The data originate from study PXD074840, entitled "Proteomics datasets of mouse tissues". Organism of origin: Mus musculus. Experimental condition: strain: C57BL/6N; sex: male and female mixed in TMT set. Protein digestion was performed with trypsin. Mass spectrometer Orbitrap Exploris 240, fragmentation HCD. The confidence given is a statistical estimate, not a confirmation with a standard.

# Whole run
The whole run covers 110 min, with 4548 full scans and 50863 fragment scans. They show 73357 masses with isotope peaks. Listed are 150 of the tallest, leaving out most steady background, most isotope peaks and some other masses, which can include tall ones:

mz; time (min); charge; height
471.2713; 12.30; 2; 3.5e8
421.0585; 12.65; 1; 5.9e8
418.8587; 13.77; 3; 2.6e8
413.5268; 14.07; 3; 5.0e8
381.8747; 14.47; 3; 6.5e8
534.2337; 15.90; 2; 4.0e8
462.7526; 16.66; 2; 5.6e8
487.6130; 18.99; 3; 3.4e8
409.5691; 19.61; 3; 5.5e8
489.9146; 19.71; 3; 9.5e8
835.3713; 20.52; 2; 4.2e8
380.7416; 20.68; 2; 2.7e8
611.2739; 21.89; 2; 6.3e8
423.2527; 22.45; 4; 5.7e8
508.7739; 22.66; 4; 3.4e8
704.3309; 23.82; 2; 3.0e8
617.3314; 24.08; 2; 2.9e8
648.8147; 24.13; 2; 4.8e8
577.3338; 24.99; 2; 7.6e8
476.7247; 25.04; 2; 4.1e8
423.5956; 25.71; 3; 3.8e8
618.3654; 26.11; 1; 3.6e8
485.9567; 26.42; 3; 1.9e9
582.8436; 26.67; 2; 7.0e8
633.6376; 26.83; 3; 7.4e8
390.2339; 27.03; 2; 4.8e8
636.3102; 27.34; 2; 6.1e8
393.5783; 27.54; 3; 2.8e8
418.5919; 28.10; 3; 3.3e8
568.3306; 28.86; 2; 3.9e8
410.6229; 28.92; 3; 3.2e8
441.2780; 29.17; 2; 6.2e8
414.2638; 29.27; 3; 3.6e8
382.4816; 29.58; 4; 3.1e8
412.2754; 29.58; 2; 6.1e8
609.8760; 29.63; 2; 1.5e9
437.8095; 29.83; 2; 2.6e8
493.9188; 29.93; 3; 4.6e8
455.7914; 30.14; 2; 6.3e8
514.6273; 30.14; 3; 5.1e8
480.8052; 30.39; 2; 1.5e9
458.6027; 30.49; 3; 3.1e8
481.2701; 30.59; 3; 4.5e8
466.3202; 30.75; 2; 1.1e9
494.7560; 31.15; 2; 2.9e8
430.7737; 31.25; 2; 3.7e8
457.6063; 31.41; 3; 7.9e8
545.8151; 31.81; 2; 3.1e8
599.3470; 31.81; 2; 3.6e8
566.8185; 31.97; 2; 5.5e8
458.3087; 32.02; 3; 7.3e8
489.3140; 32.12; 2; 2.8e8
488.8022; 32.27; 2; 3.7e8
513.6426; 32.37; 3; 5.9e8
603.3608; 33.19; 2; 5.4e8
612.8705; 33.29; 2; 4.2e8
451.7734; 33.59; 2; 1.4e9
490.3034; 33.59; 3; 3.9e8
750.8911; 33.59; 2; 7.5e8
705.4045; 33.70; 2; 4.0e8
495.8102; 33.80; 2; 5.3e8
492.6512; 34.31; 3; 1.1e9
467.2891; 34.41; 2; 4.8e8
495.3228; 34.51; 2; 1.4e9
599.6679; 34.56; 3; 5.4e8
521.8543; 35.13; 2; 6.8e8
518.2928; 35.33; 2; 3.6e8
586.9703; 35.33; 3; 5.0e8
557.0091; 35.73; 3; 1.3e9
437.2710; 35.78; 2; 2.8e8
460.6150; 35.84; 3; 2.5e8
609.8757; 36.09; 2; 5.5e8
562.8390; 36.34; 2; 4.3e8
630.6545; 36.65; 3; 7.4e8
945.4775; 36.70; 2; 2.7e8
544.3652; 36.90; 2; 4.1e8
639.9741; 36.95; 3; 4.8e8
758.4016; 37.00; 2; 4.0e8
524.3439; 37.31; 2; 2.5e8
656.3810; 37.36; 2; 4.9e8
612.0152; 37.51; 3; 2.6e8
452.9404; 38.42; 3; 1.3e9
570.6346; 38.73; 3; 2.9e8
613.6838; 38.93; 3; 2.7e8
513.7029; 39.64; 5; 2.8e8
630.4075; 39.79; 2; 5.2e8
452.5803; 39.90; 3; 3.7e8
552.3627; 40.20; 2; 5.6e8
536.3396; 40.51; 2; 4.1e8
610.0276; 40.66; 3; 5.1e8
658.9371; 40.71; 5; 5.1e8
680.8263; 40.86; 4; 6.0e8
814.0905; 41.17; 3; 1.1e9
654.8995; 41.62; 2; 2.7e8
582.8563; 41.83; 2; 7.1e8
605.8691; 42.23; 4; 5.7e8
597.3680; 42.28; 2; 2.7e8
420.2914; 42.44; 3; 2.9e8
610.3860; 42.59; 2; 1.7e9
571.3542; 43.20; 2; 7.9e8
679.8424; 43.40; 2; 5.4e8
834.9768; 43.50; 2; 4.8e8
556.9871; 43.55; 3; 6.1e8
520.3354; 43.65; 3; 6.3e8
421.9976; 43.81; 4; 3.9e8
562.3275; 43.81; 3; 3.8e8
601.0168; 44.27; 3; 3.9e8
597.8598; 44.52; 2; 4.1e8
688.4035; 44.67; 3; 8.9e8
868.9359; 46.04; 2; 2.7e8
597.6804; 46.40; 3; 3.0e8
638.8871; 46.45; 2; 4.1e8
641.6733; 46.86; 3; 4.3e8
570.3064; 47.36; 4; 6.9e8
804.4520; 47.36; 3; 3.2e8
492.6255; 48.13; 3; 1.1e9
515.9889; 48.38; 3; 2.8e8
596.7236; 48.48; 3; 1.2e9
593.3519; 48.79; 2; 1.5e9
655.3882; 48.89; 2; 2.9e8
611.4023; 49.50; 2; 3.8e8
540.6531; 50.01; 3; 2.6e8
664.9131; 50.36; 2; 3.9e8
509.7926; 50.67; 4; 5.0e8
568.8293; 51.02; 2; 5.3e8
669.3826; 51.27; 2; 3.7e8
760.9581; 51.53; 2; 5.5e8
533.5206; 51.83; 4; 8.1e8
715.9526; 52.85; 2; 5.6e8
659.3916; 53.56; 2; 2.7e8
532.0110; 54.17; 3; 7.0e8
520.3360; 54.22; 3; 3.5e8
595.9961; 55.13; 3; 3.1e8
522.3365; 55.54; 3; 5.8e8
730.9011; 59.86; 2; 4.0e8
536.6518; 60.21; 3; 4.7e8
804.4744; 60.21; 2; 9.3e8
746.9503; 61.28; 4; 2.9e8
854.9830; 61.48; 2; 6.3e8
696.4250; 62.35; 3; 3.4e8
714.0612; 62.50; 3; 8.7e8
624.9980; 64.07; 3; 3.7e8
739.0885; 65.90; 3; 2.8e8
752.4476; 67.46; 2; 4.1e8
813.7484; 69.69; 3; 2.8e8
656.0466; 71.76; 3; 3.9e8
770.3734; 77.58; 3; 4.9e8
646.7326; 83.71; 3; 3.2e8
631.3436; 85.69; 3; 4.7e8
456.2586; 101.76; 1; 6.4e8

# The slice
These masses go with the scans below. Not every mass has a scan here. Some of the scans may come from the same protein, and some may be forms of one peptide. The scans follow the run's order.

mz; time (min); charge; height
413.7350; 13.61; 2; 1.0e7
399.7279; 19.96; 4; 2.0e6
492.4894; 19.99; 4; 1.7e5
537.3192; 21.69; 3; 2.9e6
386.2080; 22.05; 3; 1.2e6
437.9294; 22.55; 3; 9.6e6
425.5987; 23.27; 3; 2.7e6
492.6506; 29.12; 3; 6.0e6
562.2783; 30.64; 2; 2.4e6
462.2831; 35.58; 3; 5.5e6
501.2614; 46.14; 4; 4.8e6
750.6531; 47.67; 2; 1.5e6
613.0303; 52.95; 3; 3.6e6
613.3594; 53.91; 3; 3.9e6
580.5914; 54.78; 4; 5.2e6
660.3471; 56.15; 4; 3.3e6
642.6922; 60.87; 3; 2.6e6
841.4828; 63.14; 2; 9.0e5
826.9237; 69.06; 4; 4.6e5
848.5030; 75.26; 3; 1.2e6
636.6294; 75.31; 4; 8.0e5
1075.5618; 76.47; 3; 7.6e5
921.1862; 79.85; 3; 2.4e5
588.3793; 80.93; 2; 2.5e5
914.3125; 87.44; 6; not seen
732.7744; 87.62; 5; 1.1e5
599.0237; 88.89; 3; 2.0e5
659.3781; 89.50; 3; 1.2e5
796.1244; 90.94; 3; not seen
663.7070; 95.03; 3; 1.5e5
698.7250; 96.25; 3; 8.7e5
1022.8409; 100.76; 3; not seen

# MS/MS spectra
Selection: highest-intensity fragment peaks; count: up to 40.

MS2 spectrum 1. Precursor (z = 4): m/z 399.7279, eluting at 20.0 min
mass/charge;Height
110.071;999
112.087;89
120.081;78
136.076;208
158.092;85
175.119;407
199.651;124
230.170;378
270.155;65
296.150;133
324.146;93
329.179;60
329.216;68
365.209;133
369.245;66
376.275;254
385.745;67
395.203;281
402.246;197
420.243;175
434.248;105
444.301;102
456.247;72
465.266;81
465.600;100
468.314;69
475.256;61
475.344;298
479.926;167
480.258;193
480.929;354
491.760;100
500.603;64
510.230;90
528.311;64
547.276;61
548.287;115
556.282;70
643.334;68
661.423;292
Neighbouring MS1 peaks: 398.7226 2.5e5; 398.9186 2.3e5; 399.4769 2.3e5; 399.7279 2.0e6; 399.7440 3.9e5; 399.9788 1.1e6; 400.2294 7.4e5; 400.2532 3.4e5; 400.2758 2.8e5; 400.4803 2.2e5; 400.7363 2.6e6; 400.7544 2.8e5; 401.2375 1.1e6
Matches: {"[+229.1629]-RVEDK[+229.1629]DGYR": 0.99}
Source protein: Complement C4-B (C4b, P01029) (or a close relative)
Fragment matches: 175.12 -> y1+ +R; 395.20 -> y3+ +GY; 510.23 -> y4+ +D; 434.25 -> y5++ +K[+229.1629]; 491.76 -> y6++ +D; 556.28 -> y7++ +E; 365.21 -> b4++; 420.24 -> b7+++ +K[+229.1629]DG; 158.09 -> y1-NH3+; 547.28 -> y7-H2O++; 468.31 -> b2-NH3+; 112.09 -> R-NH3 immonium; 136.08 -> Y immonium; 230.17 -> cleaved tag

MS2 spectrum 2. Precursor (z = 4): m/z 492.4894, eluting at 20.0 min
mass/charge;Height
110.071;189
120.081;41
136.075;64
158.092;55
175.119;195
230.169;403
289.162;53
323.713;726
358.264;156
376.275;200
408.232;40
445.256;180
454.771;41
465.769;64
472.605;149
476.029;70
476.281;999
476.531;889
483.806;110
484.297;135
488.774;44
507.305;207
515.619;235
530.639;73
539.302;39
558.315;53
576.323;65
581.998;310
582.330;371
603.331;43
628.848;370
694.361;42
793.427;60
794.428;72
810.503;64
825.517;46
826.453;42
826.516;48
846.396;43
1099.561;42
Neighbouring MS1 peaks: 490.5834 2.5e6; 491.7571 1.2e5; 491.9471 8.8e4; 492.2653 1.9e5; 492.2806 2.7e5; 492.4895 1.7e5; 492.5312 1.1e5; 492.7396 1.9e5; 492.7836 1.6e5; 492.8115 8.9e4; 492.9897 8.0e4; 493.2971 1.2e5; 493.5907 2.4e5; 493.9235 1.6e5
Matches: no peptide assigned

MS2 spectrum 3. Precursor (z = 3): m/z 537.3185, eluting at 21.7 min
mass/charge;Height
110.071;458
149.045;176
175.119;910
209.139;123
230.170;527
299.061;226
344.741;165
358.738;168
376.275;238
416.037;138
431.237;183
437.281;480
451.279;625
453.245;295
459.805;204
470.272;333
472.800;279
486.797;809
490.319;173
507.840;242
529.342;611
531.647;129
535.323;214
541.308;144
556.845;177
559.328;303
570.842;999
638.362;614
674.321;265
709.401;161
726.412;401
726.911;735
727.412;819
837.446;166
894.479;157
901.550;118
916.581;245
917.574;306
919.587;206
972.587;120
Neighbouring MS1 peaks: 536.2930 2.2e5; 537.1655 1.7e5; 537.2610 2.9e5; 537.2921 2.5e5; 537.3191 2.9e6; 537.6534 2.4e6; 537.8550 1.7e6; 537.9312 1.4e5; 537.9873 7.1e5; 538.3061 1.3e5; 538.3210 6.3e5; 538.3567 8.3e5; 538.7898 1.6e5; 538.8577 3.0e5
Matches: {"[+229.1629]-K[+229.1629]EGQAPAPPTR": 0.99}
Source protein: Scinderin (Scin, Q60604)
Fragment matches: 175.12 -> y1+ +R; 470.27 -> y4+ +PPT; 541.31 -> y5+ +A; 638.36 -> y6+ +P; 709.40 -> y7+ +A; 894.48 -> y9+ +GQ; 358.74 -> b2++ +[+229.1629]-K[+229.1629]E; 901.55 -> b4+ +GQ; 451.28 -> b4++; 972.59 -> b5+ +A; 486.80 -> b5++; 535.32 -> b6++ +P; 570.84 -> b7++ +A; 453.25 -> y4-NH3+; 531.65 -> p-NH3+++; 230.17 -> cleaved tag

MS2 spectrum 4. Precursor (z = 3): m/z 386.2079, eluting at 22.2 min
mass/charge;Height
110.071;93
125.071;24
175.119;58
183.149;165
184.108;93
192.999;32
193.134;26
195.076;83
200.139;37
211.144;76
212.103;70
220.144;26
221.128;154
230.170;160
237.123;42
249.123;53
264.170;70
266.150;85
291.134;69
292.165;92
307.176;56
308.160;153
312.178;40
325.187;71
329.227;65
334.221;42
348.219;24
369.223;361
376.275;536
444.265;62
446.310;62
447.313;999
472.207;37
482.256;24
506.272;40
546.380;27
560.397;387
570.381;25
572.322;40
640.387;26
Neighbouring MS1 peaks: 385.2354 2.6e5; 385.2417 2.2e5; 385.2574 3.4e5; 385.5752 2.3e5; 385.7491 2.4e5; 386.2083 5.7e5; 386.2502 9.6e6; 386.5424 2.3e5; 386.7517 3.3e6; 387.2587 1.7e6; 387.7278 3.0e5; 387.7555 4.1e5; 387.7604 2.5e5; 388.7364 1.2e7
Matches: {"[+229.1629]-VDQIC[+57.0215]HR": 0.90}
Source protein: SUMO-activating enzyme subunit 1 (Sae1, Q9R1T2)
Fragment matches: 175.12 -> y1+ +R; 312.18 -> y2+ +H; 472.21 -> y3+ +C[+57.0215]; 444.27 -> b2+ +[+229.1629]-VD; 572.32 -> b3+ +Q; 110.07 -> H immonium; 230.17 -> cleaved tag

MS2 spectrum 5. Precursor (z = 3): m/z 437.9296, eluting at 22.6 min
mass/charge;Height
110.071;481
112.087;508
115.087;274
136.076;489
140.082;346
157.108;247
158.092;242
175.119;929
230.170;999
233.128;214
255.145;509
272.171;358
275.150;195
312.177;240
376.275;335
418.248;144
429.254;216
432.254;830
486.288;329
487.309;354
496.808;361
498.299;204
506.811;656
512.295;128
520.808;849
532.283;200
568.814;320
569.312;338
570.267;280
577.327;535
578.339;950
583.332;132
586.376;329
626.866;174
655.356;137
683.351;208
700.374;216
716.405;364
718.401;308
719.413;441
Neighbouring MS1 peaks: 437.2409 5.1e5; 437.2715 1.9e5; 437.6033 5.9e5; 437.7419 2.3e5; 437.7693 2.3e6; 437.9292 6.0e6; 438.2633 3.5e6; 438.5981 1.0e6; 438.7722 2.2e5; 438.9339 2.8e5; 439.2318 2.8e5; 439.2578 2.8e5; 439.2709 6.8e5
Matches: {"RYSYLK[+229.1629]PR": 0.99}
Source protein: ATP synthase F(0) complex subunit e, mitochondrial (Atp5me, Q06185)
Fragment matches: 175.12 -> y1+ +R; 272.17 -> y2+ +P; 496.81 -> y6++; 578.34 -> y7++ +Y; 570.27 -> b4+; 683.35 -> b5+ +L; 520.81 -> b6++ +K[+229.1629]; 157.11 -> y1-H2O+; 158.09 -> y1-NH3+; 255.15 -> y2-NH3+; 512.30 -> b6-NH3++; 655.36 -> a5+; 432.25 -> p-NH3+++; 112.09 -> R-NH3 immonium; 136.08 -> Y immonium; 230.17 -> cleaved tag

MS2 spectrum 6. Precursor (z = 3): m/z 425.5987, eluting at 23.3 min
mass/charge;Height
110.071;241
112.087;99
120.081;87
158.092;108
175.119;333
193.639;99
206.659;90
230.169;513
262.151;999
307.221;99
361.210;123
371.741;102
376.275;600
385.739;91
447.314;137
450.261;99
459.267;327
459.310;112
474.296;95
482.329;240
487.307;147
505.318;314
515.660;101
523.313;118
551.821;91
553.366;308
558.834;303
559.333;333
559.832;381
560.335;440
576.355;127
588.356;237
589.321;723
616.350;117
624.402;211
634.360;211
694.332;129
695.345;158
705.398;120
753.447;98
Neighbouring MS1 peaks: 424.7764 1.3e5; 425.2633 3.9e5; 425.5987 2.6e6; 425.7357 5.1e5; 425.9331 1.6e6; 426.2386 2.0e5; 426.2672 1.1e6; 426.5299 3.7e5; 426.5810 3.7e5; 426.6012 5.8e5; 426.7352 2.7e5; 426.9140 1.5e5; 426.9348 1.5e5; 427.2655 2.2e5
Matches: {"[+229.1629]-RIAAEEK[+229.1629]": 0.98}
Source protein: ATP synthase F(0) complex subunit e, mitochondrial (Atp5me, Q06185) (or a close relative)
Fragment matches: 376.28 -> y1+ +K[+229.1629]; 505.32 -> y2+ +E; 634.36 -> y3+ +E; 705.40 -> y4+ +A; 193.64 -> b1++ +[+229.1629]-R; 385.74 -> b5++; 450.26 -> b6++ +E; 487.31 -> y2-H2O+; 616.35 -> y3-H2O+; 482.33 -> b2-NH3+; 553.37 -> b3-NH3+; 624.40 -> b4-NH3+; 753.45 -> b5-NH3+; 112.09 -> R-NH3 immonium; 230.17 -> cleaved tag

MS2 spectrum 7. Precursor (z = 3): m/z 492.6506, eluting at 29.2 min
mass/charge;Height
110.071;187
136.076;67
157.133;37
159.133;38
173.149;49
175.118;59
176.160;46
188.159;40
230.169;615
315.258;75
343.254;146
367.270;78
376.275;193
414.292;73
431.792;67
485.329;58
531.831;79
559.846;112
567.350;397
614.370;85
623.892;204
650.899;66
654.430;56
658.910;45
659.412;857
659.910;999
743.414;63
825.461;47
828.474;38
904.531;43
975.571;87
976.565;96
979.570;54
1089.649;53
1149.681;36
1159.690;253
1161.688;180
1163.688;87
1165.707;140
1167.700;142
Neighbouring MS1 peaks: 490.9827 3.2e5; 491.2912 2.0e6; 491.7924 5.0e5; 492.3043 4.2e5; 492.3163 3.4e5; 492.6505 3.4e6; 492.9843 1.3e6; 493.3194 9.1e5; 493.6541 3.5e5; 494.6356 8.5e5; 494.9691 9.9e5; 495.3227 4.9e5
Matches: {"[+229.1629]-IAAEEK[+229.1629]K[+229.1629]": 0.99}
Source protein: ATP synthase F(0) complex subunit e, mitochondrial (Atp5me, Q06185)
Fragment matches: 376.28 -> y1+ +K[+229.1629]; 367.27 -> y2++ +K[+229.1629]; 431.79 -> y3++ +E; 531.83 -> y5++ +AE; 567.35 -> y6++ +A; 343.25 -> b1+ +[+229.1629]-I; 414.29 -> b2+ +A; 485.33 -> b3+ +A; 614.37 -> b4+ +E; 743.41 -> b5+ +E; 315.26 -> a1+; 230.17 -> cleaved tag

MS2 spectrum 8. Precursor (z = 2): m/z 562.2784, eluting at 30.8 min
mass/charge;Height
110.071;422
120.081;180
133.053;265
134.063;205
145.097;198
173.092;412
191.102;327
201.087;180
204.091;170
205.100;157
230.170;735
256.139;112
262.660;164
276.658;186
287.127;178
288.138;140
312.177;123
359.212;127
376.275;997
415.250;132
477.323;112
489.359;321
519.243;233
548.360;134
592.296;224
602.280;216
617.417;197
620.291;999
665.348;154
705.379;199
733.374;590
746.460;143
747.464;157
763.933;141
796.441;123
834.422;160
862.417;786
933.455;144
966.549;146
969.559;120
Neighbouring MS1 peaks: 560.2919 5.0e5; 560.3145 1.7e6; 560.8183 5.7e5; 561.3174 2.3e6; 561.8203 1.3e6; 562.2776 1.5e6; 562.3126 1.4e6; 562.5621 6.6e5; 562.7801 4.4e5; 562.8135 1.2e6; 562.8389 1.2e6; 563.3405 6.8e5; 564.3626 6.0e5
Matches: {"[+229.1629]-EC[+57.0215]TIEATA": 0.99}
Source protein: CCHC-type zinc finger nucleic acid binding protein (Cnbp, P53996)
Fragment matches: 191.10 -> y2+ +TA; 359.21 -> b1+ +[+229.1629]-E; 519.24 -> b2+ +C[+57.0215]; 620.29 -> b3+ +T; 733.37 -> b4+ +I; 862.42 -> b5+ +E; 933.46 -> b6+ +A; 173.09 -> y2-H2O+; 602.28 -> b3-H2O+; 592.30 -> a3+; 705.38 -> a4+; 834.42 -> a5+; 230.17 -> cleaved tag

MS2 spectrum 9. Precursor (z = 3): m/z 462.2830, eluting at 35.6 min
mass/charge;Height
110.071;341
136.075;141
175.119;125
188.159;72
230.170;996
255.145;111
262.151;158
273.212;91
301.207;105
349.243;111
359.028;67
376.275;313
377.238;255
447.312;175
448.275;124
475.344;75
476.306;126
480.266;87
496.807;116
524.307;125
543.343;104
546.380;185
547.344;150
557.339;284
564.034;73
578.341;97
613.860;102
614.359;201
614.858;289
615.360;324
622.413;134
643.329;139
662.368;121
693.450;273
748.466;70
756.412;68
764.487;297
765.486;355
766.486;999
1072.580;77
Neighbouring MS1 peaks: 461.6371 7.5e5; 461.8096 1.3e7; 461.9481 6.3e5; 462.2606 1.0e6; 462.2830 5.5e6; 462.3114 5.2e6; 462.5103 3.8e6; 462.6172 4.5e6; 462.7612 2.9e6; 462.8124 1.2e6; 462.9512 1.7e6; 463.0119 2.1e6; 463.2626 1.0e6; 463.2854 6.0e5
Against scan 5, this peptide measures about 73.06 Da heavier. The peaks in common include scan 5's y1+ and y6++. Moved by the same mass, divided by the ion's charge: that scan's b4+ to 643.33 (b3+ here), b5+ to 756.41 (b4+ here), b6++ to 557.34 (b5++ here).
Matches: {"[+229.1629]-YSYLK[+229.1629]PR": 0.90}
Source protein: ATP synthase F(0) complex subunit e, mitochondrial (Atp5me, Q06185)
Fragment matches: 175.12 -> y1+ +R; 496.81 -> y6++; 480.27 -> b2+ +[+229.1629]-YS; 643.33 -> b3+ +Y; 756.41 -> b4+ +L; 557.34 -> b5++ +K[+229.1629]; 255.15 -> y2-NH3+; 136.08 -> Y immonium; 230.17 -> cleaved tag

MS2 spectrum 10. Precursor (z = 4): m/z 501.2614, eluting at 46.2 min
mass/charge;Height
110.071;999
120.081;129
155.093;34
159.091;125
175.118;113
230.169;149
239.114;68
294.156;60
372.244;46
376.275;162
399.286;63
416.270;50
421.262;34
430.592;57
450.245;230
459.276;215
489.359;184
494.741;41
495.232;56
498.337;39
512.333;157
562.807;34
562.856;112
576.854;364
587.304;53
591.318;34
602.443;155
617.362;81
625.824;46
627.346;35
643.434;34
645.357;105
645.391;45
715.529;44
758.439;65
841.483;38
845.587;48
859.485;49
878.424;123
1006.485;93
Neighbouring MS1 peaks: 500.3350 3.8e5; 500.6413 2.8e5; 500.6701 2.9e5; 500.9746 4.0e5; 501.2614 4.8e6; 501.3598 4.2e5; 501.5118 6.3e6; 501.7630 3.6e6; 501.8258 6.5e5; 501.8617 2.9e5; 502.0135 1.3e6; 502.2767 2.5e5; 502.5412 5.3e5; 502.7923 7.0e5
Matches: {"[+229.1629]-AASWLTHQGSFHGAFR": 0.99}
Source protein: Complement C4-B (C4b, P01029)
Fragment matches: 175.12 -> y1+ +R; 450.25 -> y4+ +GAF; 587.30 -> y5+ +H; 294.16 -> y5++; 878.42 -> y8+ +GSF; 1006.49 -> y9+ +Q; 372.24 -> b2+ +[+229.1629]-AA; 459.28 -> b3+ +S; 645.36 -> b4+ +W; 758.44 -> b5+ +L; 859.49 -> b6+ +T; 562.81 -> b8++ +HQ; 591.32 -> b9++ +G; 494.74 -> y9-H2O++; 495.23 -> y9-NH3++; 627.35 -> b4-H2O+; 841.48 -> b6-H2O+; 625.82 -> b10-H2O++; 617.36 -> a4+; 239.11 -> internal TH; 110.07 -> H immonium; 120.08 -> F immonium; 159.09 -> W immonium; 230.17 -> cleaved tag

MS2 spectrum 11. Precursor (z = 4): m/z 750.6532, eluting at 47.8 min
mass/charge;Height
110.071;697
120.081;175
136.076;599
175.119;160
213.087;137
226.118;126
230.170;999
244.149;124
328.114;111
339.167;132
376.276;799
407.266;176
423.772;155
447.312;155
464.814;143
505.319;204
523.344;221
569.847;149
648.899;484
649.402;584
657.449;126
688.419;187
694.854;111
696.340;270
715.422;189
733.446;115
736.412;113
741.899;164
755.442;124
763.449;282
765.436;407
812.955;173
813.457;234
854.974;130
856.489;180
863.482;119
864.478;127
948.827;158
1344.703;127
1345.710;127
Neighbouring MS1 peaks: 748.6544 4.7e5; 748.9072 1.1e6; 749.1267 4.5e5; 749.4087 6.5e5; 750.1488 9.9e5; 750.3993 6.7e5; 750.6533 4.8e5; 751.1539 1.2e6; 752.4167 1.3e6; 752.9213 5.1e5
Matches: {"[+229.1629]-K[+229.1629]PELPDGDNDDDVVADISNRK[+229.1629]": 0.85, "other": 0.15}
Source protein: Scinderin (Scin, Q60604)
Fragment matches: 376.28 -> y1+ +K[+229.1629]; 733.45 -> y4+ +SNR; 423.77 -> y5++ +I; 407.27 -> b3++ +[+229.1629]-K[+229.1629]PE; 569.85 -> b6++ +LPD; 230.17 -> cleaved tag

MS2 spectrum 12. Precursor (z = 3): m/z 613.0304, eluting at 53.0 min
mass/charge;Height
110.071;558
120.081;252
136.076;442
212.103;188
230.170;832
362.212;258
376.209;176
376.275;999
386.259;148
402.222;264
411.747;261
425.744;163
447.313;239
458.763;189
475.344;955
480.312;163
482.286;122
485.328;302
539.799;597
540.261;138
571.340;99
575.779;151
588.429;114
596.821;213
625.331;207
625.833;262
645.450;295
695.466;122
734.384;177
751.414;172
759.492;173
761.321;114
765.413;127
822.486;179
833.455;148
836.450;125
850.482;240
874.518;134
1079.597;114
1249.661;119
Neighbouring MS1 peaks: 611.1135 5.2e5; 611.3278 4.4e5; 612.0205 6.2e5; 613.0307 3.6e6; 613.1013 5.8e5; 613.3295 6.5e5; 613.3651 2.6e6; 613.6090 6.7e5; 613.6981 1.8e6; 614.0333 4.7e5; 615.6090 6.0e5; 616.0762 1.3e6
Matches: {"[+229.1629]-RFSMVIDNGIVK[+229.1629]": 0.99}
Source protein: Peroxiredoxin-5, mitochondrial (Prdx5, P99029)
Fragment matches: 376.28 -> y1+ +K[+229.1629]; 475.34 -> y2+ +V; 588.43 -> y3+ +I; 645.45 -> y4+ +G; 759.49 -> y5+ +N; 874.52 -> y6+ +D; 751.41 -> b4+; 376.21 -> b4++; 850.48 -> b5+ +V; 425.74 -> b5++; 482.29 -> b6++ +I; 539.80 -> b7++ +D; 596.82 -> b8++ +N; 1249.66 -> b9+ +G; 625.33 -> b9++; 734.38 -> b4-NH3+; 833.46 -> b5-NH3+; 822.49 -> a5+; 120.08 -> F immonium; 230.17 -> cleaved tag; 625.83 -> b9++ isotope

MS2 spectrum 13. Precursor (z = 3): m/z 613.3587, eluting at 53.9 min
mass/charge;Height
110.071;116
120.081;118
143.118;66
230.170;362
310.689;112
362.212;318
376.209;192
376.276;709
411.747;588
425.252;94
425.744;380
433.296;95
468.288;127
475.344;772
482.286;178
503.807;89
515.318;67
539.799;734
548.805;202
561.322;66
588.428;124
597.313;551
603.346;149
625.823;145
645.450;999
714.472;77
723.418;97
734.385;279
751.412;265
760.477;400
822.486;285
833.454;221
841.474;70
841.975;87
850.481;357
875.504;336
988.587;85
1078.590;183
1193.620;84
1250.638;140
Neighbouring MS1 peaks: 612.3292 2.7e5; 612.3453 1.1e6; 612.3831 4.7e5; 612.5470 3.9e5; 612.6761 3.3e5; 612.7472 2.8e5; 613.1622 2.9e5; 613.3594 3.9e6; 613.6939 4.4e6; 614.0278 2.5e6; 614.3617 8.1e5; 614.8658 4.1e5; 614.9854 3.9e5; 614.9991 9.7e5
Relative to scan 12, this peptide measures about 0.98 Da heavier. The peaks in common include that scan's b5+, b5++, b6++, b7++, y1+, y2+, y3+ and y4+. Moved by the same mass, divided by the ion's charge: that scan's b8++ to 597.31, b9+ to 1250.64, b9++ to 625.82, y5+ to 760.48, y6+ to 875.50.
Matches: {"[+229.1629]-RFSMVIDN[+0.9840]GIVK[+229.1629]": 0.99}
Source protein: Peroxiredoxin-5, mitochondrial (Prdx5, P99029)
Fragment matches: 376.28 -> y1+ +K[+229.1629]; 475.34 -> y2+ +V; 588.43 -> y3+ +I; 645.45 -> y4+ +G; 760.48 -> y5+ +N[+0.9840]; 875.50 -> y6+ +D; 988.59 -> y7+ +I; 310.69 -> b3++ +[+229.1629]-RFS; 751.41 -> b4+ +M; 376.21 -> b4++; 850.48 -> b5+ +V; 425.74 -> b5++; 482.29 -> b6++ +I; 1078.59 -> b7+ +D; 539.80 -> b7++; 1193.62 -> b8+ +N[+0.9840]; 597.31 -> b8++; 1250.64 -> b9+ +G; 625.82 -> b9++; 603.35 -> b3-NH3+; 734.39 -> b4-NH3+; 833.45 -> b5-NH3+; 723.42 -> a4+; 822.49 -> a5+; 120.08 -> F immonium; 230.17 -> cleaved tag

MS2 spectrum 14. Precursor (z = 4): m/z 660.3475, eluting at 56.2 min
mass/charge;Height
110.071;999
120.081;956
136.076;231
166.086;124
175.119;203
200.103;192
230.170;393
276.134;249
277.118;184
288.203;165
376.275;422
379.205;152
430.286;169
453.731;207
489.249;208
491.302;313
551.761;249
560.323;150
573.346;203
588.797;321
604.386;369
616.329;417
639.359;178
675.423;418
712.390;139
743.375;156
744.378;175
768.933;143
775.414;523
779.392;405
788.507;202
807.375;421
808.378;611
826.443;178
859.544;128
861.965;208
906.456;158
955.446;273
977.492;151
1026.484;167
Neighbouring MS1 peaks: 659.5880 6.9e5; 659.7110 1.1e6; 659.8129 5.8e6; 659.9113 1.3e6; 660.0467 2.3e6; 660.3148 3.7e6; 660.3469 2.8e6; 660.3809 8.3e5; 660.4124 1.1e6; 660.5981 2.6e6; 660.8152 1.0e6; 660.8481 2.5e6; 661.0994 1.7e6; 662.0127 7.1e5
Matches: {"[+229.1629]-WAEYHADIYDK[+229.1629]VSGELQR": 0.90}
Source protein: 14 kDa phosphohistidine phosphatase (Phpt1, Q9DAK9)
Fragment matches: 175.12 -> y1+ +R; 573.35 -> y8++; 712.39 -> y10++ +YD; 768.93 -> y11++ +I; 826.44 -> y12++ +D; 861.97 -> y13++ +A; 616.33 -> b3+ +[+229.1629]-WAE; 779.39 -> b4+ +Y; 551.76 -> b7++ +HAD; 110.07 -> H immonium; 136.08 -> Y immonium; 230.17 -> cleaved tag

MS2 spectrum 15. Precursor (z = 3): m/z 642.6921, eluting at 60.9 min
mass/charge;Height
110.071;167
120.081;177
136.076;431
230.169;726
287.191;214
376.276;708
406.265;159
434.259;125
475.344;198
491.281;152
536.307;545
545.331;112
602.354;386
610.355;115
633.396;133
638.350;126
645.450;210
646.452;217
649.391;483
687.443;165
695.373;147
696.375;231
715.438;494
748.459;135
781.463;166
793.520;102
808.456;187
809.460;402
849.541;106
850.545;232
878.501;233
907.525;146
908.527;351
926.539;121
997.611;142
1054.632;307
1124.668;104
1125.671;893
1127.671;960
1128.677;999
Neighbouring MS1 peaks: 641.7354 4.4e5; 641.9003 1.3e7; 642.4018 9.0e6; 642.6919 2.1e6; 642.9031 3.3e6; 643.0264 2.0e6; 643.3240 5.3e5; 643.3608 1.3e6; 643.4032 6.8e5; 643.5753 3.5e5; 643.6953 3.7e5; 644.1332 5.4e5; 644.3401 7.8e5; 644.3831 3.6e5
Matches: {"[+229.1629]-ALMGLYN[+0.9840]GQVLC[+57.0215]K[+229.1629]": 0.90, "[+229.1629]-ALMGLYNGQ[+0.9840]VLC[+57.0215]K[+229.1629]": 0.05}
Too few site-determining ions to place the modification firmly.
Source protein: Trifunctional enzyme subunit alpha, mitochondrial (Hadha, Q8BMS1)
Fragment matches (top candidate): 376.28 -> y1+ +K[+229.1629]; 536.31 -> y2+ +C[+57.0215]; 649.39 -> y3+ +L; 748.46 -> y4+ +V; 545.33 -> b3+ +[+229.1629]-ALM; 602.35 -> b4+ +G; 715.44 -> b5+ +L; 878.50 -> b6+ +Y; 687.44 -> a5+; 136.08 -> Y immonium; 230.17 -> cleaved tag

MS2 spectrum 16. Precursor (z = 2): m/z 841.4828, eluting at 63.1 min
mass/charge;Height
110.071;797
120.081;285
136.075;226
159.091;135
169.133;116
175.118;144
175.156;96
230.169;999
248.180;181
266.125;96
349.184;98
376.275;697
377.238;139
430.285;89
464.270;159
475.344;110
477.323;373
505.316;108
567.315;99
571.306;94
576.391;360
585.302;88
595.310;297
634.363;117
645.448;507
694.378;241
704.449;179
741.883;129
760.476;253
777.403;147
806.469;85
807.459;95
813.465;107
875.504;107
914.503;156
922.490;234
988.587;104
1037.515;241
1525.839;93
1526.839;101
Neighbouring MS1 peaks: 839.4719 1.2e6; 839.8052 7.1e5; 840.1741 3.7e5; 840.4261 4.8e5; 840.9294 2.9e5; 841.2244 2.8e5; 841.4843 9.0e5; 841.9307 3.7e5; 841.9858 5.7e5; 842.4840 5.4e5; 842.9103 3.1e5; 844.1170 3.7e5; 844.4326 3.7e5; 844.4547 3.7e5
Against scan 13, this peptide measures about 156.10 Da lighter. Recurring here: scan 13's y1+, y2+, y4+, y5+, y6+ and y7+. Moved by the same mass: scan 13's b4+ to 595.31 (b3+ here), b5+ to 694.38 (b4+ here), b7+ to 922.49 (b6+ here), b8+ to 1037.52 (b7+ here).
Matches: {"[+229.1629]-FSMVIDN[+0.9840]GIVK[+229.1629]": 0.99}
Source protein: Peroxiredoxin-5, mitochondrial (Prdx5, P99029)
Fragment matches: 376.28 -> y1+ +K[+229.1629]; 475.34 -> y2+ +V; 645.45 -> y4+ +GI; 760.48 -> y5+ +N[+0.9840]; 875.50 -> y6+ +D; 988.59 -> y7+ +I; 377.24 -> b1+ +[+229.1629]-F; 464.27 -> b2+ +S; 595.31 -> b3+ +M; 694.38 -> b4+ +V; 807.46 -> b5+ +I; 922.49 -> b6+ +D; 1037.52 -> b7+ +N[+0.9840]; 567.32 -> a3+; 120.08 -> F immonium; 230.17 -> cleaved tag

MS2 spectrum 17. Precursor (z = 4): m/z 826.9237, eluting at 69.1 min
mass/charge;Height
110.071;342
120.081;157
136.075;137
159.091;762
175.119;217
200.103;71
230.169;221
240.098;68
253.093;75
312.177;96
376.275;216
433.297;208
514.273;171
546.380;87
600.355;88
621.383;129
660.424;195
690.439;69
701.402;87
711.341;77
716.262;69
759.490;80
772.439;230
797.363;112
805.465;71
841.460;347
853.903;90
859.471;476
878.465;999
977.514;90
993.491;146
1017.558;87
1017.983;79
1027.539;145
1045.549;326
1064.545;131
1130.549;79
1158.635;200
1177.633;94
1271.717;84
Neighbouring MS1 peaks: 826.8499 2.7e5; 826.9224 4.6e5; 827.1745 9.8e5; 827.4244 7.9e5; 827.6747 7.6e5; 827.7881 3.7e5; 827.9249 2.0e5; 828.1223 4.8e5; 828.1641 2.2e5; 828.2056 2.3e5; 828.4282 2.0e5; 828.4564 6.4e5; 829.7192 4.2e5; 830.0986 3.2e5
Matches: {"[+229.1629]-LQETASWLLAQQLGDGSFHDPC[+57.0215]PVIHR": 0.99}
Source protein: Complement C4-B (C4b, P01029) (or a close relative)
Fragment matches: 175.12 -> y1+ +R; 312.18 -> y2+ +H; 621.38 -> y5+ +PVI; 878.47 -> y7+ +PC[+57.0215]; 993.49 -> y8+ +D; 1130.55 -> y9+ +H; 711.34 -> y12++ +GSF; 797.36 -> y14++ +GD; 853.90 -> y15++ +L; 600.36 -> b3+ +[+229.1629]-LQE; 701.40 -> b4+ +T; 772.44 -> b5+ +A; 859.47 -> b6+ +S; 1045.55 -> b7+ +W; 1158.64 -> b8+ +L; 1271.72 -> b9+ +L; 841.46 -> b6-H2O+; 1027.54 -> b7-H2O+; 1017.56 -> a7+; 200.10 -> internal AQ; 253.09 -> internal HD; 110.07 -> H immonium; 120.08 -> F immonium; 159.09 -> W immonium; 230.17 -> cleaved tag
Another precursor seems to contribute: [+229.1629]-YIALDGDSLSTEDLVNLGK[+229.1629] (3+, m/z 827.79): 376.28 -> y1+; 433.30 -> y2+; 546.38 -> y3+; 660.42 -> y4+; 690.44 -> b4+; 759.49 -> y5+; 805.47 -> b5+; 977.51 -> b7+; 1064.55 -> b8+; 1177.63 -> b9+

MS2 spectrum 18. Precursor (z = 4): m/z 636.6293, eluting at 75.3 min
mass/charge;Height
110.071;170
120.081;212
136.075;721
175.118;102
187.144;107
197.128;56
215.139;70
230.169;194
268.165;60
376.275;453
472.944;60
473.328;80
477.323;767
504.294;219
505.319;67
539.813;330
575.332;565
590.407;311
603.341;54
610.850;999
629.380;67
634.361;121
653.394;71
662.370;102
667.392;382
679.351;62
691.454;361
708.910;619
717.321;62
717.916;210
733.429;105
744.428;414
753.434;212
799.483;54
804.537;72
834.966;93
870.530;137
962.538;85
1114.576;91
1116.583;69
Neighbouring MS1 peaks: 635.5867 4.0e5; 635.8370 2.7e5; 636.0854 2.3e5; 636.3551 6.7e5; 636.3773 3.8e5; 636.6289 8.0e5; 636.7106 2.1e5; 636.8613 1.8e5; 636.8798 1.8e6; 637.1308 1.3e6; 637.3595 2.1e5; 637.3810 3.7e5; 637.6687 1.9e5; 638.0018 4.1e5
Matches: {"[+229.1629]-ASAGLLGAHAAAITAYALTLTK[+229.1629]": 0.99}
Source protein: Complement C4-B (C4b, P01029) (or a close relative)
Fragment matches: 376.28 -> y1+ +K[+229.1629]; 477.32 -> y2+ +T; 590.41 -> y3+ +L; 691.45 -> y4+ +T; 804.54 -> y5+ +L; 629.38 -> b5+; 799.48 -> b7+ +LG; 870.53 -> b8+ +A; 504.29 -> b9++ +H; 539.81 -> b10++ +A; 575.33 -> b11++ +A; 610.85 -> b12++ +A; 667.39 -> b13++ +I; 717.92 -> b14++ +T; 753.43 -> b15++ +A; 834.97 -> b16++ +Y; 708.91 -> b14-H2O++; 744.43 -> b15-H2O++; 187.14 -> internal IT-CO; 197.13 -> internal IT-H2O; 215.14 -> internal IT; 110.07 -> H immonium; 136.08 -> Y immonium; 230.17 -> cleaved tag

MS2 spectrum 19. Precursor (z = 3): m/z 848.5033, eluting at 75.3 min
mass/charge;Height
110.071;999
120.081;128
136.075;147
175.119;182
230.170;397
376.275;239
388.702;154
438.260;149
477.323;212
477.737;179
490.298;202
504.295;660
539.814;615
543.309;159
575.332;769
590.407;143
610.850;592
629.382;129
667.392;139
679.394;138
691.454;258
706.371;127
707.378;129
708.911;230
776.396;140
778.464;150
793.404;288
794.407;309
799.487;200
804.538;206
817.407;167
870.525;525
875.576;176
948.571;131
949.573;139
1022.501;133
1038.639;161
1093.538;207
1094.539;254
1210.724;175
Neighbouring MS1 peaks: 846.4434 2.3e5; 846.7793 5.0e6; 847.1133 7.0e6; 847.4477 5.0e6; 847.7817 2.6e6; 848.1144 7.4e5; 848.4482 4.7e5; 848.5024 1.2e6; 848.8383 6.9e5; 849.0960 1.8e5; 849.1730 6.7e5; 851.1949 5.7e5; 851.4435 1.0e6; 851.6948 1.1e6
The same neutral mass as scan 18, in a different charge state and at about the same time. The peaks in common include scan 18's b11++, b12++, b13++, y1+, y2+, y3+, y4+ and y5+.
Matches: {"[+229.1629]-ASAGLLGAHAAAITAYALTLTK[+229.1629]": 0.99}
Source protein: Complement C4-B (C4b, P01029) (or a close relative)
Fragment matches: 376.28 -> y1+ +K[+229.1629]; 477.32 -> y2+ +T; 590.41 -> y3+ +L; 691.45 -> y4+ +T; 804.54 -> y5+ +L; 875.58 -> y6+ +A; 1038.64 -> y7+ +Y; 1210.72 -> y9+ +TA; 629.38 -> b5+; 799.49 -> b7+ +LG; 870.53 -> b8+ +A; 504.30 -> b9++ +H; 539.81 -> b10++ +A; 575.33 -> b11++ +A; 610.85 -> b12++ +A; 667.39 -> b13++ +I; 708.91 -> b14-H2O++; 110.07 -> H immonium; 136.08 -> Y immonium; 230.17 -> cleaved tag

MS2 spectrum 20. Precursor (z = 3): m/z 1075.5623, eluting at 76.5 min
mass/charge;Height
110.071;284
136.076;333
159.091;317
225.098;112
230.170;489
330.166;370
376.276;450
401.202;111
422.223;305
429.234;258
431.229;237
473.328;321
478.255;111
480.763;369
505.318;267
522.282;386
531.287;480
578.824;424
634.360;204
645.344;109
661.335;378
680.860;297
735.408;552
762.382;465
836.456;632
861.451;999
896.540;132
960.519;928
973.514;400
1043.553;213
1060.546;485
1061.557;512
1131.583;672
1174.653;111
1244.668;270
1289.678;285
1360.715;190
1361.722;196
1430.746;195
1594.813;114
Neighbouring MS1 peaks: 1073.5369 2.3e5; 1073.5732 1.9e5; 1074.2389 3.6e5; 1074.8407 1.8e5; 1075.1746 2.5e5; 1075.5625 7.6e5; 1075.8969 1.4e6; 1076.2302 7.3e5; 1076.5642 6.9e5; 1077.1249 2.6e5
Matches: {"[+229.1629]-STQDTVVTLDALSAYWIASHTTEEK[+229.1629]": 0.99}
Source protein: Complement C4-B (C4b, P01029) (or a close relative)
Fragment matches: 376.28 -> y1+ +K[+229.1629]; 505.32 -> y2+ +E; 634.36 -> y3+ +E; 735.41 -> y4+ +T; 836.46 -> y5+ +T; 973.51 -> y6+ +H; 1060.55 -> y7+ +S; 1131.58 -> y8+ +A; 1244.67 -> y9+ +I; 1430.75 -> y10+ +W; 661.34 -> b4+; 762.38 -> b5+ +T; 861.45 -> b6+ +V; 960.52 -> b7+ +V; 1061.56 -> b8+ +T; 1174.65 -> b9+ +L; 1289.68 -> b10+ +D; 1360.72 -> b11+ +A; 478.26 -> y6-H2O++; 1043.55 -> b8-H2O+; 225.10 -> internal SH; 330.17 -> internal TLD; 401.20 -> internal TLDA; 429.23 -> internal VTLD; 110.07 -> H immonium; 136.08 -> Y immonium; 159.09 -> W immonium; 230.17 -> cleaved tag; 1361.72 -> b11+ isotope

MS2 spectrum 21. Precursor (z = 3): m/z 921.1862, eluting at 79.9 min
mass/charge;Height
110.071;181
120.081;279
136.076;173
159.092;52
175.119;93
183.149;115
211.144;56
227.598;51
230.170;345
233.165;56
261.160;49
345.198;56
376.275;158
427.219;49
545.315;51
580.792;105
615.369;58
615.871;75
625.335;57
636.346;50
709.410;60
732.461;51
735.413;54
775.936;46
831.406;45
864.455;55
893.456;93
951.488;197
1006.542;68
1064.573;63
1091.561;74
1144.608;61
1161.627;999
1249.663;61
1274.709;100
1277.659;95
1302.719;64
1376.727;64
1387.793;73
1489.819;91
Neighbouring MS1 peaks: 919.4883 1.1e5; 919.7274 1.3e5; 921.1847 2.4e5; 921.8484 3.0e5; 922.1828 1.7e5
Matches: {"[+229.1629]-DSIFSNLIGQLDYK[+229.1629]GFEK[+229.1629]": 0.90}
Source protein: Trifunctional enzyme subunit alpha, mitochondrial (Hadha, Q8BMS1)
Fragment matches: 376.28 -> y1+ +K[+229.1629]; 709.41 -> y4+ +GFE; 615.37 -> y6++ +YK[+229.1629]; 345.20 -> b1+ +[+229.1629]-D; 545.32 -> b3+ +SI; 893.46 -> b6+ +FSN; 1006.54 -> b7+ +L; 120.08 -> F immonium; 136.08 -> Y immonium; 230.17 -> cleaved tag; 615.87 -> y6++ isotope

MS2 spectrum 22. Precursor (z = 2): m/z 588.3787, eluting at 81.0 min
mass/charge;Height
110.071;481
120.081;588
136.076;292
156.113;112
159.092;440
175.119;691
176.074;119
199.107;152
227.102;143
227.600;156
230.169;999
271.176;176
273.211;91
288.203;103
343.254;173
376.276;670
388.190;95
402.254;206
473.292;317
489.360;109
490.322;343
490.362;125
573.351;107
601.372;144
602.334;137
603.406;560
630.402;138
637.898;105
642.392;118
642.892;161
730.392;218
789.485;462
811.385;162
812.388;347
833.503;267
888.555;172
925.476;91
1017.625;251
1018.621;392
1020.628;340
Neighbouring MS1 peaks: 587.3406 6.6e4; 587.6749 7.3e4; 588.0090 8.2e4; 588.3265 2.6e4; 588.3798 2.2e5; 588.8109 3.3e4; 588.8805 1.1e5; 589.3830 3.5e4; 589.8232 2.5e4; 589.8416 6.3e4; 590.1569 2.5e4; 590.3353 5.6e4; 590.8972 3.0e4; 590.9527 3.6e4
Matches: {"[+229.1629]-LFIWVLR": 0.99}
Source protein: GDP-L-fucose synthase (Gfus, P23591)
Fragment matches: 175.12 -> y1+ +R; 288.20 -> y2+ +L; 573.35 -> y4+ +WV; 833.50 -> y6+ +FI; 343.25 -> b1+ +[+229.1629]-L; 490.32 -> b2+ +F; 603.41 -> b3+ +I; 789.49 -> b4+ +W; 888.56 -> b5+ +V; 271.18 -> y2-NH3+; 120.08 -> F immonium; 159.09 -> W immonium; 230.17 -> cleaved tag

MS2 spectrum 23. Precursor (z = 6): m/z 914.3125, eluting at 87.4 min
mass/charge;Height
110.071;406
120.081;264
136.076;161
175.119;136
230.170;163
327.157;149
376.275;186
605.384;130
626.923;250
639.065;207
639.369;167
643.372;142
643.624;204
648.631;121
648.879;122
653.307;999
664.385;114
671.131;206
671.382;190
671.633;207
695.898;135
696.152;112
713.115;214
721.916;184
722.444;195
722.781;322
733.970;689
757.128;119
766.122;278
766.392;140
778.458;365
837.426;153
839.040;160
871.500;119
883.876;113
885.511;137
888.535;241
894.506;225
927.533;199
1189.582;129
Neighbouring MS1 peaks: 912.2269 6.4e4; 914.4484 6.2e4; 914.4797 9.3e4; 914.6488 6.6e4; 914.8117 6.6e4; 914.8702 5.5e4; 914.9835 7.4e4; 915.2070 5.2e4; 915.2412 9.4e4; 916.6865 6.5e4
Matches: none found

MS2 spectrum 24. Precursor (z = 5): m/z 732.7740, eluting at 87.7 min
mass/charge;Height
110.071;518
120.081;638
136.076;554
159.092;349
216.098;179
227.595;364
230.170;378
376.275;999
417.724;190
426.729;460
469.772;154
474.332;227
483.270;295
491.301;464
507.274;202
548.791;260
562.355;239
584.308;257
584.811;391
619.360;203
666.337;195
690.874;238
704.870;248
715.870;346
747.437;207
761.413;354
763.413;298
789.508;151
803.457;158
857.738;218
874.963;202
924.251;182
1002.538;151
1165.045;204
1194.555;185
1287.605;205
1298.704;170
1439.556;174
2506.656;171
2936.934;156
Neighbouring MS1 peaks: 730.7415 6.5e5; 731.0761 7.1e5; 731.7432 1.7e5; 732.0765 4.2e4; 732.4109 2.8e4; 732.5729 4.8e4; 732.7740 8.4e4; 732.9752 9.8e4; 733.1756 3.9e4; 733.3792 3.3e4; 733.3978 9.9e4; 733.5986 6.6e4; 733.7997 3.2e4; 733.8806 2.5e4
Matches: {"[+229.1629]-NVAHNSLMAMAEETGEHLYWGLVLGSQDK[+229.1629] with an M+1 precursor": 0.90}
Source protein: Complement C4-B (C4b, P01029)
Fragment matches: 376.28 -> y1+ +K[+229.1629]; 491.30 -> y2+ +D; 619.36 -> y3+ +Q; 763.41 -> y5+ +GS; 426.73 -> b6++; 483.27 -> b7++ +L; 548.79 -> b8++ +M; 584.31 -> b9++ +A; 857.74 -> b21+++; 417.72 -> b6-H2O++; 216.10 -> internal SQ; 110.07 -> H immonium; 136.08 -> Y immonium; 159.09 -> W immonium; 230.17 -> cleaved tag; 584.81 -> b9++ isotope

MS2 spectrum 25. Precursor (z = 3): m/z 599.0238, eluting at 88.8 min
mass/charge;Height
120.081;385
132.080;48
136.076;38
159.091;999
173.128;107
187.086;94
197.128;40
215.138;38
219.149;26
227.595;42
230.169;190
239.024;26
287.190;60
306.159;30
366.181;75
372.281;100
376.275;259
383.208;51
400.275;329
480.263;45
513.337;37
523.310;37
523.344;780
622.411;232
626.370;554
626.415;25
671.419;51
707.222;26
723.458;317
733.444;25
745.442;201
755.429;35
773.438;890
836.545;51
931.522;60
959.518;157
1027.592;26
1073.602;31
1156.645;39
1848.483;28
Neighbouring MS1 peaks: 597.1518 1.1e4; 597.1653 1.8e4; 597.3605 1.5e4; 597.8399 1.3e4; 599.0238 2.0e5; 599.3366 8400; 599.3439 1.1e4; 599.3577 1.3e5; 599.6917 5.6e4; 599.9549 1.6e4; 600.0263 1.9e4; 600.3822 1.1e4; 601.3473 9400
Matches: {"[+229.1629]-GIPEFWLTVFK[+229.1629]": 0.99}
Source protein: Nucleosome assembly protein 1-like 1 (Nap1l1, P28656)
Fragment matches: 376.28 -> y1+ +K[+229.1629]; 523.34 -> y2+ +F; 622.41 -> y3+ +V; 723.46 -> y4+ +T; 836.55 -> y5+ +L; 287.19 -> b1+ +[+229.1629]-G; 400.28 -> b2+ +I; 626.37 -> b4+ +PE; 773.44 -> b5+ +F; 959.52 -> b6+ +W; 755.43 -> b5-H2O+; 372.28 -> a2+; 745.44 -> a5+; 931.52 -> a6+; 197.13 -> internal LT-H2O; 215.14 -> internal LT; 120.08 -> F immonium; 159.09 -> W immonium; 230.17 -> cleaved tag

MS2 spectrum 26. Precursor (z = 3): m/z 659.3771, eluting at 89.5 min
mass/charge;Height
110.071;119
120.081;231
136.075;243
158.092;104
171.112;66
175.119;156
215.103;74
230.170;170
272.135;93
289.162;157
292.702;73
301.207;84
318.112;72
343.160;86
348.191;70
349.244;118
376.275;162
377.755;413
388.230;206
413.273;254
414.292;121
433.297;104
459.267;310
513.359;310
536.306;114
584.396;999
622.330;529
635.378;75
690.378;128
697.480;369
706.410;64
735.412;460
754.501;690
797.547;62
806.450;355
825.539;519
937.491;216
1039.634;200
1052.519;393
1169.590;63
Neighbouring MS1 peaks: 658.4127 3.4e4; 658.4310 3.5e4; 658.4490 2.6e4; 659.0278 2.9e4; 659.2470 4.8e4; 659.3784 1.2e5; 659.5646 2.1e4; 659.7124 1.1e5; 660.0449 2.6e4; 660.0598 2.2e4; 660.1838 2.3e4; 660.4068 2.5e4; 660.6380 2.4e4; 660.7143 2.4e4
Matches: {"[+229.1629]-ALVALGAVDMALYAVGGR": 0.99}
Source protein: Complement C4-B (C4b, P01029)
Fragment matches: 175.12 -> y1+ +R; 289.16 -> y3+ +GG; 388.23 -> y4+ +V; 459.27 -> y5+ +A; 622.33 -> y6+ +Y; 735.41 -> y7+ +L; 806.45 -> y8+ +A; 937.49 -> y9+ +M; 1052.52 -> y10+ +D; 301.21 -> b1+ +[+229.1629]-A; 414.29 -> b2+ +L; 513.36 -> b3+ +V; 584.40 -> b4+ +A; 697.48 -> b5+ +L; 754.50 -> b6+ +G; 825.54 -> b7+ +A; 1039.63 -> b9+ +VD; 158.09 -> y1-NH3+; 272.14 -> y3-NH3+; 797.55 -> a7+; 171.11 -> internal VA; 215.10 -> internal VD; 318.11 -> internal DMA; 343.16 -> internal GAVD; 348.19 -> internal ALY; 136.08 -> Y immonium; 230.17 -> cleaved tag

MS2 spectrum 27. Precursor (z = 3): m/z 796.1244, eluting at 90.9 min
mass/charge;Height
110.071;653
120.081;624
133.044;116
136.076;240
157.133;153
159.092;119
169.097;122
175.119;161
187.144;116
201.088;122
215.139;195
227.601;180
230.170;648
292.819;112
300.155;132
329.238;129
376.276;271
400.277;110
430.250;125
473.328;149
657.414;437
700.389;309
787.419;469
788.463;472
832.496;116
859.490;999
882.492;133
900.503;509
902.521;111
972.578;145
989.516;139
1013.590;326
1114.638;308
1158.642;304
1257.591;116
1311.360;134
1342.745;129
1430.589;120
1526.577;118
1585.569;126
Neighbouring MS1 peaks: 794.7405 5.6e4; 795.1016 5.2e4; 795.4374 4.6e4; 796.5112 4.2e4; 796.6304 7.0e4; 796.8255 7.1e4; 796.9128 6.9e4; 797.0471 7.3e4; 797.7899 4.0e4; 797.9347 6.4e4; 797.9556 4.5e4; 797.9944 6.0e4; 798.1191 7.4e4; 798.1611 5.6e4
Matches: {"[+229.1629]-LGLSGMAIADITLLSGFHALR with an M+1 precursor": 0.99}
Source protein: Complement C4-B (C4b, P01029) (or a close relative)
Fragment matches: 175.12 -> y1+ +R; 700.39 -> y6+; 787.42 -> y7+ +S; 900.50 -> y8+ +L; 1013.59 -> y9+ +L; 1114.64 -> y10+ +T; 1342.75 -> y12+ +DI; 400.28 -> b2+ +[+229.1629]-LG; 657.41 -> b5+ +LSG; 788.46 -> b6+ +M; 859.49 -> b7+ +A; 972.58 -> b8+ +I; 1158.64 -> b10+ +AD; 882.49 -> y8-H2O+; 187.14 -> internal IT-CO; 215.14 -> internal IT; 300.16 -> internal IAD; 110.07 -> H immonium; 120.08 -> F immonium; 230.17 -> cleaved tag

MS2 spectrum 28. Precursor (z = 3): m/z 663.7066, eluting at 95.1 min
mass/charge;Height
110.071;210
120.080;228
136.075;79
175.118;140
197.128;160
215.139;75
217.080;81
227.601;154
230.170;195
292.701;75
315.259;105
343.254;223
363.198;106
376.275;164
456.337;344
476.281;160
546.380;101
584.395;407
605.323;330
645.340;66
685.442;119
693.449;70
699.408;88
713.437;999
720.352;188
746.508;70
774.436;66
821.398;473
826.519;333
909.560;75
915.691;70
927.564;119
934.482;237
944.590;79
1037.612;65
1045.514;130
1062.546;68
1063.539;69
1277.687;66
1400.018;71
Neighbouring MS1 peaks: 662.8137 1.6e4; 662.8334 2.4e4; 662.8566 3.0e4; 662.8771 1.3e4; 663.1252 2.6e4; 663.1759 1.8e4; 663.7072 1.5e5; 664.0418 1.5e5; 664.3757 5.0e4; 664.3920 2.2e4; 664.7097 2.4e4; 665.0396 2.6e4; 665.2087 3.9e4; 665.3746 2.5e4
Matches: {"[+229.1629]-ILQELTQLTDELTSR": 0.99}
Source protein: CD209 antigen-like protein B (Cd209b, Q8CJ91)
Fragment matches: 175.12 -> y1+ +R; 363.20 -> y3+ +TS; 476.28 -> y4+ +L; 605.32 -> y5+ +E; 720.35 -> y6+ +D; 821.40 -> y7+ +T; 934.48 -> y8+ +L; 1062.55 -> y9+ +Q; 343.25 -> b1+ +[+229.1629]-I; 456.34 -> b2+ +L; 584.40 -> b3+ +Q; 713.44 -> b4+ +E; 826.52 -> b5+ +L; 927.56 -> b6+ +T; 1045.51 -> y9-NH3+; 909.56 -> b6-H2O+; 1037.61 -> b7-H2O+; 315.26 -> a1+; 685.44 -> a4+; 197.13 -> internal LT-H2O; 215.14 -> internal LT; 217.08 -> internal TD; 230.17 -> cleaved tag

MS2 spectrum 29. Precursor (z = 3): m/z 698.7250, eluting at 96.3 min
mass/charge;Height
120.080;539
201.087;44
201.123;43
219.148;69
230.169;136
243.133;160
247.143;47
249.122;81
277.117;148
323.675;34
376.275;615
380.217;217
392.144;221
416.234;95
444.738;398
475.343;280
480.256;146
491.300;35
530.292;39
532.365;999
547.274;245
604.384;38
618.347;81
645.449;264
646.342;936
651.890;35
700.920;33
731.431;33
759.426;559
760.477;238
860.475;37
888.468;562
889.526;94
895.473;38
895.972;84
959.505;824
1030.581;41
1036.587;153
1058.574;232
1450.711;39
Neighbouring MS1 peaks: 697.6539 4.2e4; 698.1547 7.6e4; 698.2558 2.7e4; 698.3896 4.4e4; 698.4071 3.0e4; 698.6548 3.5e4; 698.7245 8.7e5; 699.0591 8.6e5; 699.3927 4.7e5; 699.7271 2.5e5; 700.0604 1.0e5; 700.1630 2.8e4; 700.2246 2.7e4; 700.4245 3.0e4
Matches: {"[+229.1629]-ADMVIEAVFEDLGVK[+229.1629]": 0.99}
Source protein: Trifunctional enzyme subunit alpha, mitochondrial (Hadha, Q8BMS1)
Fragment matches: 376.28 -> y1+ +K[+229.1629]; 475.34 -> y2+ +V; 532.37 -> y3+ +G; 645.45 -> y4+ +L; 760.48 -> y5+ +D; 889.53 -> y6+ +E; 1036.59 -> y7+ +F; 416.23 -> b2+ +[+229.1629]-AD; 547.27 -> b3+ +M; 646.34 -> b4+ +V; 759.43 -> b5+ +I; 888.47 -> b6+ +E; 959.51 -> b7+ +A; 1058.57 -> b8+ +V; 618.35 -> a4+; 731.43 -> a5+; 860.48 -> a6+; 1030.58 -> a8+; 201.09 -> internal EA; 219.15 -> internal VF-CO; 243.13 -> internal IE; 247.14 -> internal VF; 249.12 -> internal FE-CO; 277.12 -> internal FE; 392.14 -> internal FED; 120.08 -> F immonium; 230.17 -> cleaved tag

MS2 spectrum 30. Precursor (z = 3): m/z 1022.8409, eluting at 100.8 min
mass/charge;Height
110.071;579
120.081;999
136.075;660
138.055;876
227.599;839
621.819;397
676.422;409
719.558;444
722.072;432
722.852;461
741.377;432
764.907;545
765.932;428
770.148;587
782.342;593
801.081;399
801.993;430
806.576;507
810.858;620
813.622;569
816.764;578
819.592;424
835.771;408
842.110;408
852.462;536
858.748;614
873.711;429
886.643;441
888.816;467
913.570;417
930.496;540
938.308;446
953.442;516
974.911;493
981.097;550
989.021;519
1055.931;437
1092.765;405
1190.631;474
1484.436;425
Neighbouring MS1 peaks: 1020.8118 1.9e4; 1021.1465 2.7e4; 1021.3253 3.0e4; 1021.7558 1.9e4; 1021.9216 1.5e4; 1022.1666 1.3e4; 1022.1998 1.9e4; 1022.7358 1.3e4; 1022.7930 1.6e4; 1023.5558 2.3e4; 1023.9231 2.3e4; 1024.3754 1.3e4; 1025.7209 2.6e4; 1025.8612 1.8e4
Matches: no confident match

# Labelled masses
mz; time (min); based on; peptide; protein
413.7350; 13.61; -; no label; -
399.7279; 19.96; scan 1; [+229.1629]-RVEDK[+229.1629]DGYR; C4b (or a close relative)
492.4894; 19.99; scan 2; no label; -
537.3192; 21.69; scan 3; [+229.1629]-K[+229.1629]EGQAPAPPTR; Scin
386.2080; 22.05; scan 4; [+229.1629]-VDQIC[+57.0215]HR; Sae1
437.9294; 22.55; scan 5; RYSYLK[+229.1629]PR; Atp5me
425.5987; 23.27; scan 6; [+229.1629]-RIAAEEK[+229.1629]; Atp5me (or a close relative)
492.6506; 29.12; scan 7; [+229.1629]-IAAEEK[+229.1629]K[+229.1629]; Atp5me
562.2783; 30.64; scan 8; [+229.1629]-EC[+57.0215]TIEATA; Cnbp
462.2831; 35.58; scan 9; [+229.1629]-YSYLK[+229.1629]PR; Atp5me
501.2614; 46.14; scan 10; [+229.1629]-AASWLTHQGSFHGAFR; C4b
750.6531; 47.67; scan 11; [+229.1629]-K[+229.1629]PELPDGDNDDDVVADISNRK[+229.1629]; Scin
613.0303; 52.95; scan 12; [+229.1629]-RFSMVIDNGIVK[+229.1629]; Prdx5
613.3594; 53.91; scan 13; [+229.1629]-RFSMVIDN[+0.9840]GIVK[+229.1629]; Prdx5
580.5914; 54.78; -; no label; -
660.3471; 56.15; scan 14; [+229.1629]-WAEYHADIYDK[+229.1629]VSGELQR; Phpt1
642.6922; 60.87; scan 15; [+229.1629]-ALMGLYN[+0.9840]GQVLC[+57.0215]K[+229.1629] (site uncertain); Hadha
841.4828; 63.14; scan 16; [+229.1629]-FSMVIDN[+0.9840]GIVK[+229.1629]; Prdx5
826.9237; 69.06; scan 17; [+229.1629]-LQETASWLLAQQLGDGSFHDPC[+57.0215]PVIHR; C4b (or a close relative)
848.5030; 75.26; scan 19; [+229.1629]-ASAGLLGAHAAAITAYALTLTK[+229.1629]; C4b (or a close relative)
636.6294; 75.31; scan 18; [+229.1629]-ASAGLLGAHAAAITAYALTLTK[+229.1629]; C4b (or a close relative)
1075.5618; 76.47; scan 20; [+229.1629]-STQDTVVTLDALSAYWIASHTTEEK[+229.1629]; C4b (or a close relative)
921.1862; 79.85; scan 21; [+229.1629]-DSIFSNLIGQLDYK[+229.1629]GFEK[+229.1629]; Hadha
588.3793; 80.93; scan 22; [+229.1629]-LFIWVLR; Gfus
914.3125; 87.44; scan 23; no label; -
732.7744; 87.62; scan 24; [+229.1629]-NVAHNSLMAMAEETGEHLYWGLVLGSQDK[+229.1629] with an M+1 precursor; C4b
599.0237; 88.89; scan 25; [+229.1629]-GIPEFWLTVFK[+229.1629]; Nap1l1
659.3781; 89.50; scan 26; [+229.1629]-ALVALGAVDMALYAVGGR; C4b
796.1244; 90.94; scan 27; [+229.1629]-LGLSGMAIADITLLSGFHALR with an M+1 precursor; C4b (or a close relative)
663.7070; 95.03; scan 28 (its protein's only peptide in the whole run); [+229.1629]-ILQELTQLTDELTSR; Cd209b (rests on one peptide)
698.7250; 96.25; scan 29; [+229.1629]-ADMVIEAVFEDLGVK[+229.1629]; Hadha
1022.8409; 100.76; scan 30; no label; -

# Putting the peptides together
- Scans 1, 10, 17, 18, 19, 20, 24, 26 and 27: 8 peptides of Complement C4-B (C4b, P01029). These scans cover residues 595-612, 1096-1122, 1179-1200, 1207-1235, 1281-1321, 1472-1492 and 1599-1607 of its 1738 residues. 5 of the peptides could also come from a close relative.
- Scans 3 and 11: 2 peptides of Scinderin (Scin, Q60604). These scans cover residues 227-247 and 501-511 of its 715 residues.
- Scans 5, 6, 7 and 9: 4 peptides of ATP synthase F(0) complex subunit e, mitochondrial (Atp5me, Q06185). These scans cover residues 29-36 and 42-49 of its 71 residues. 1 of the peptides could also come from a close relative.
- Scans 12, 13 and 16: 2 peptides of Peroxiredoxin-5, mitochondrial (Prdx5, P99029). These scans cover residues 176-187 of its 210 residues.
- Scans 15, 21 and 29: 3 peptides of Trifunctional enzyme subunit alpha, mitochondrial (Hadha, Q8BMS1). These scans cover residues 338-350 and 423-455 of its 763 residues.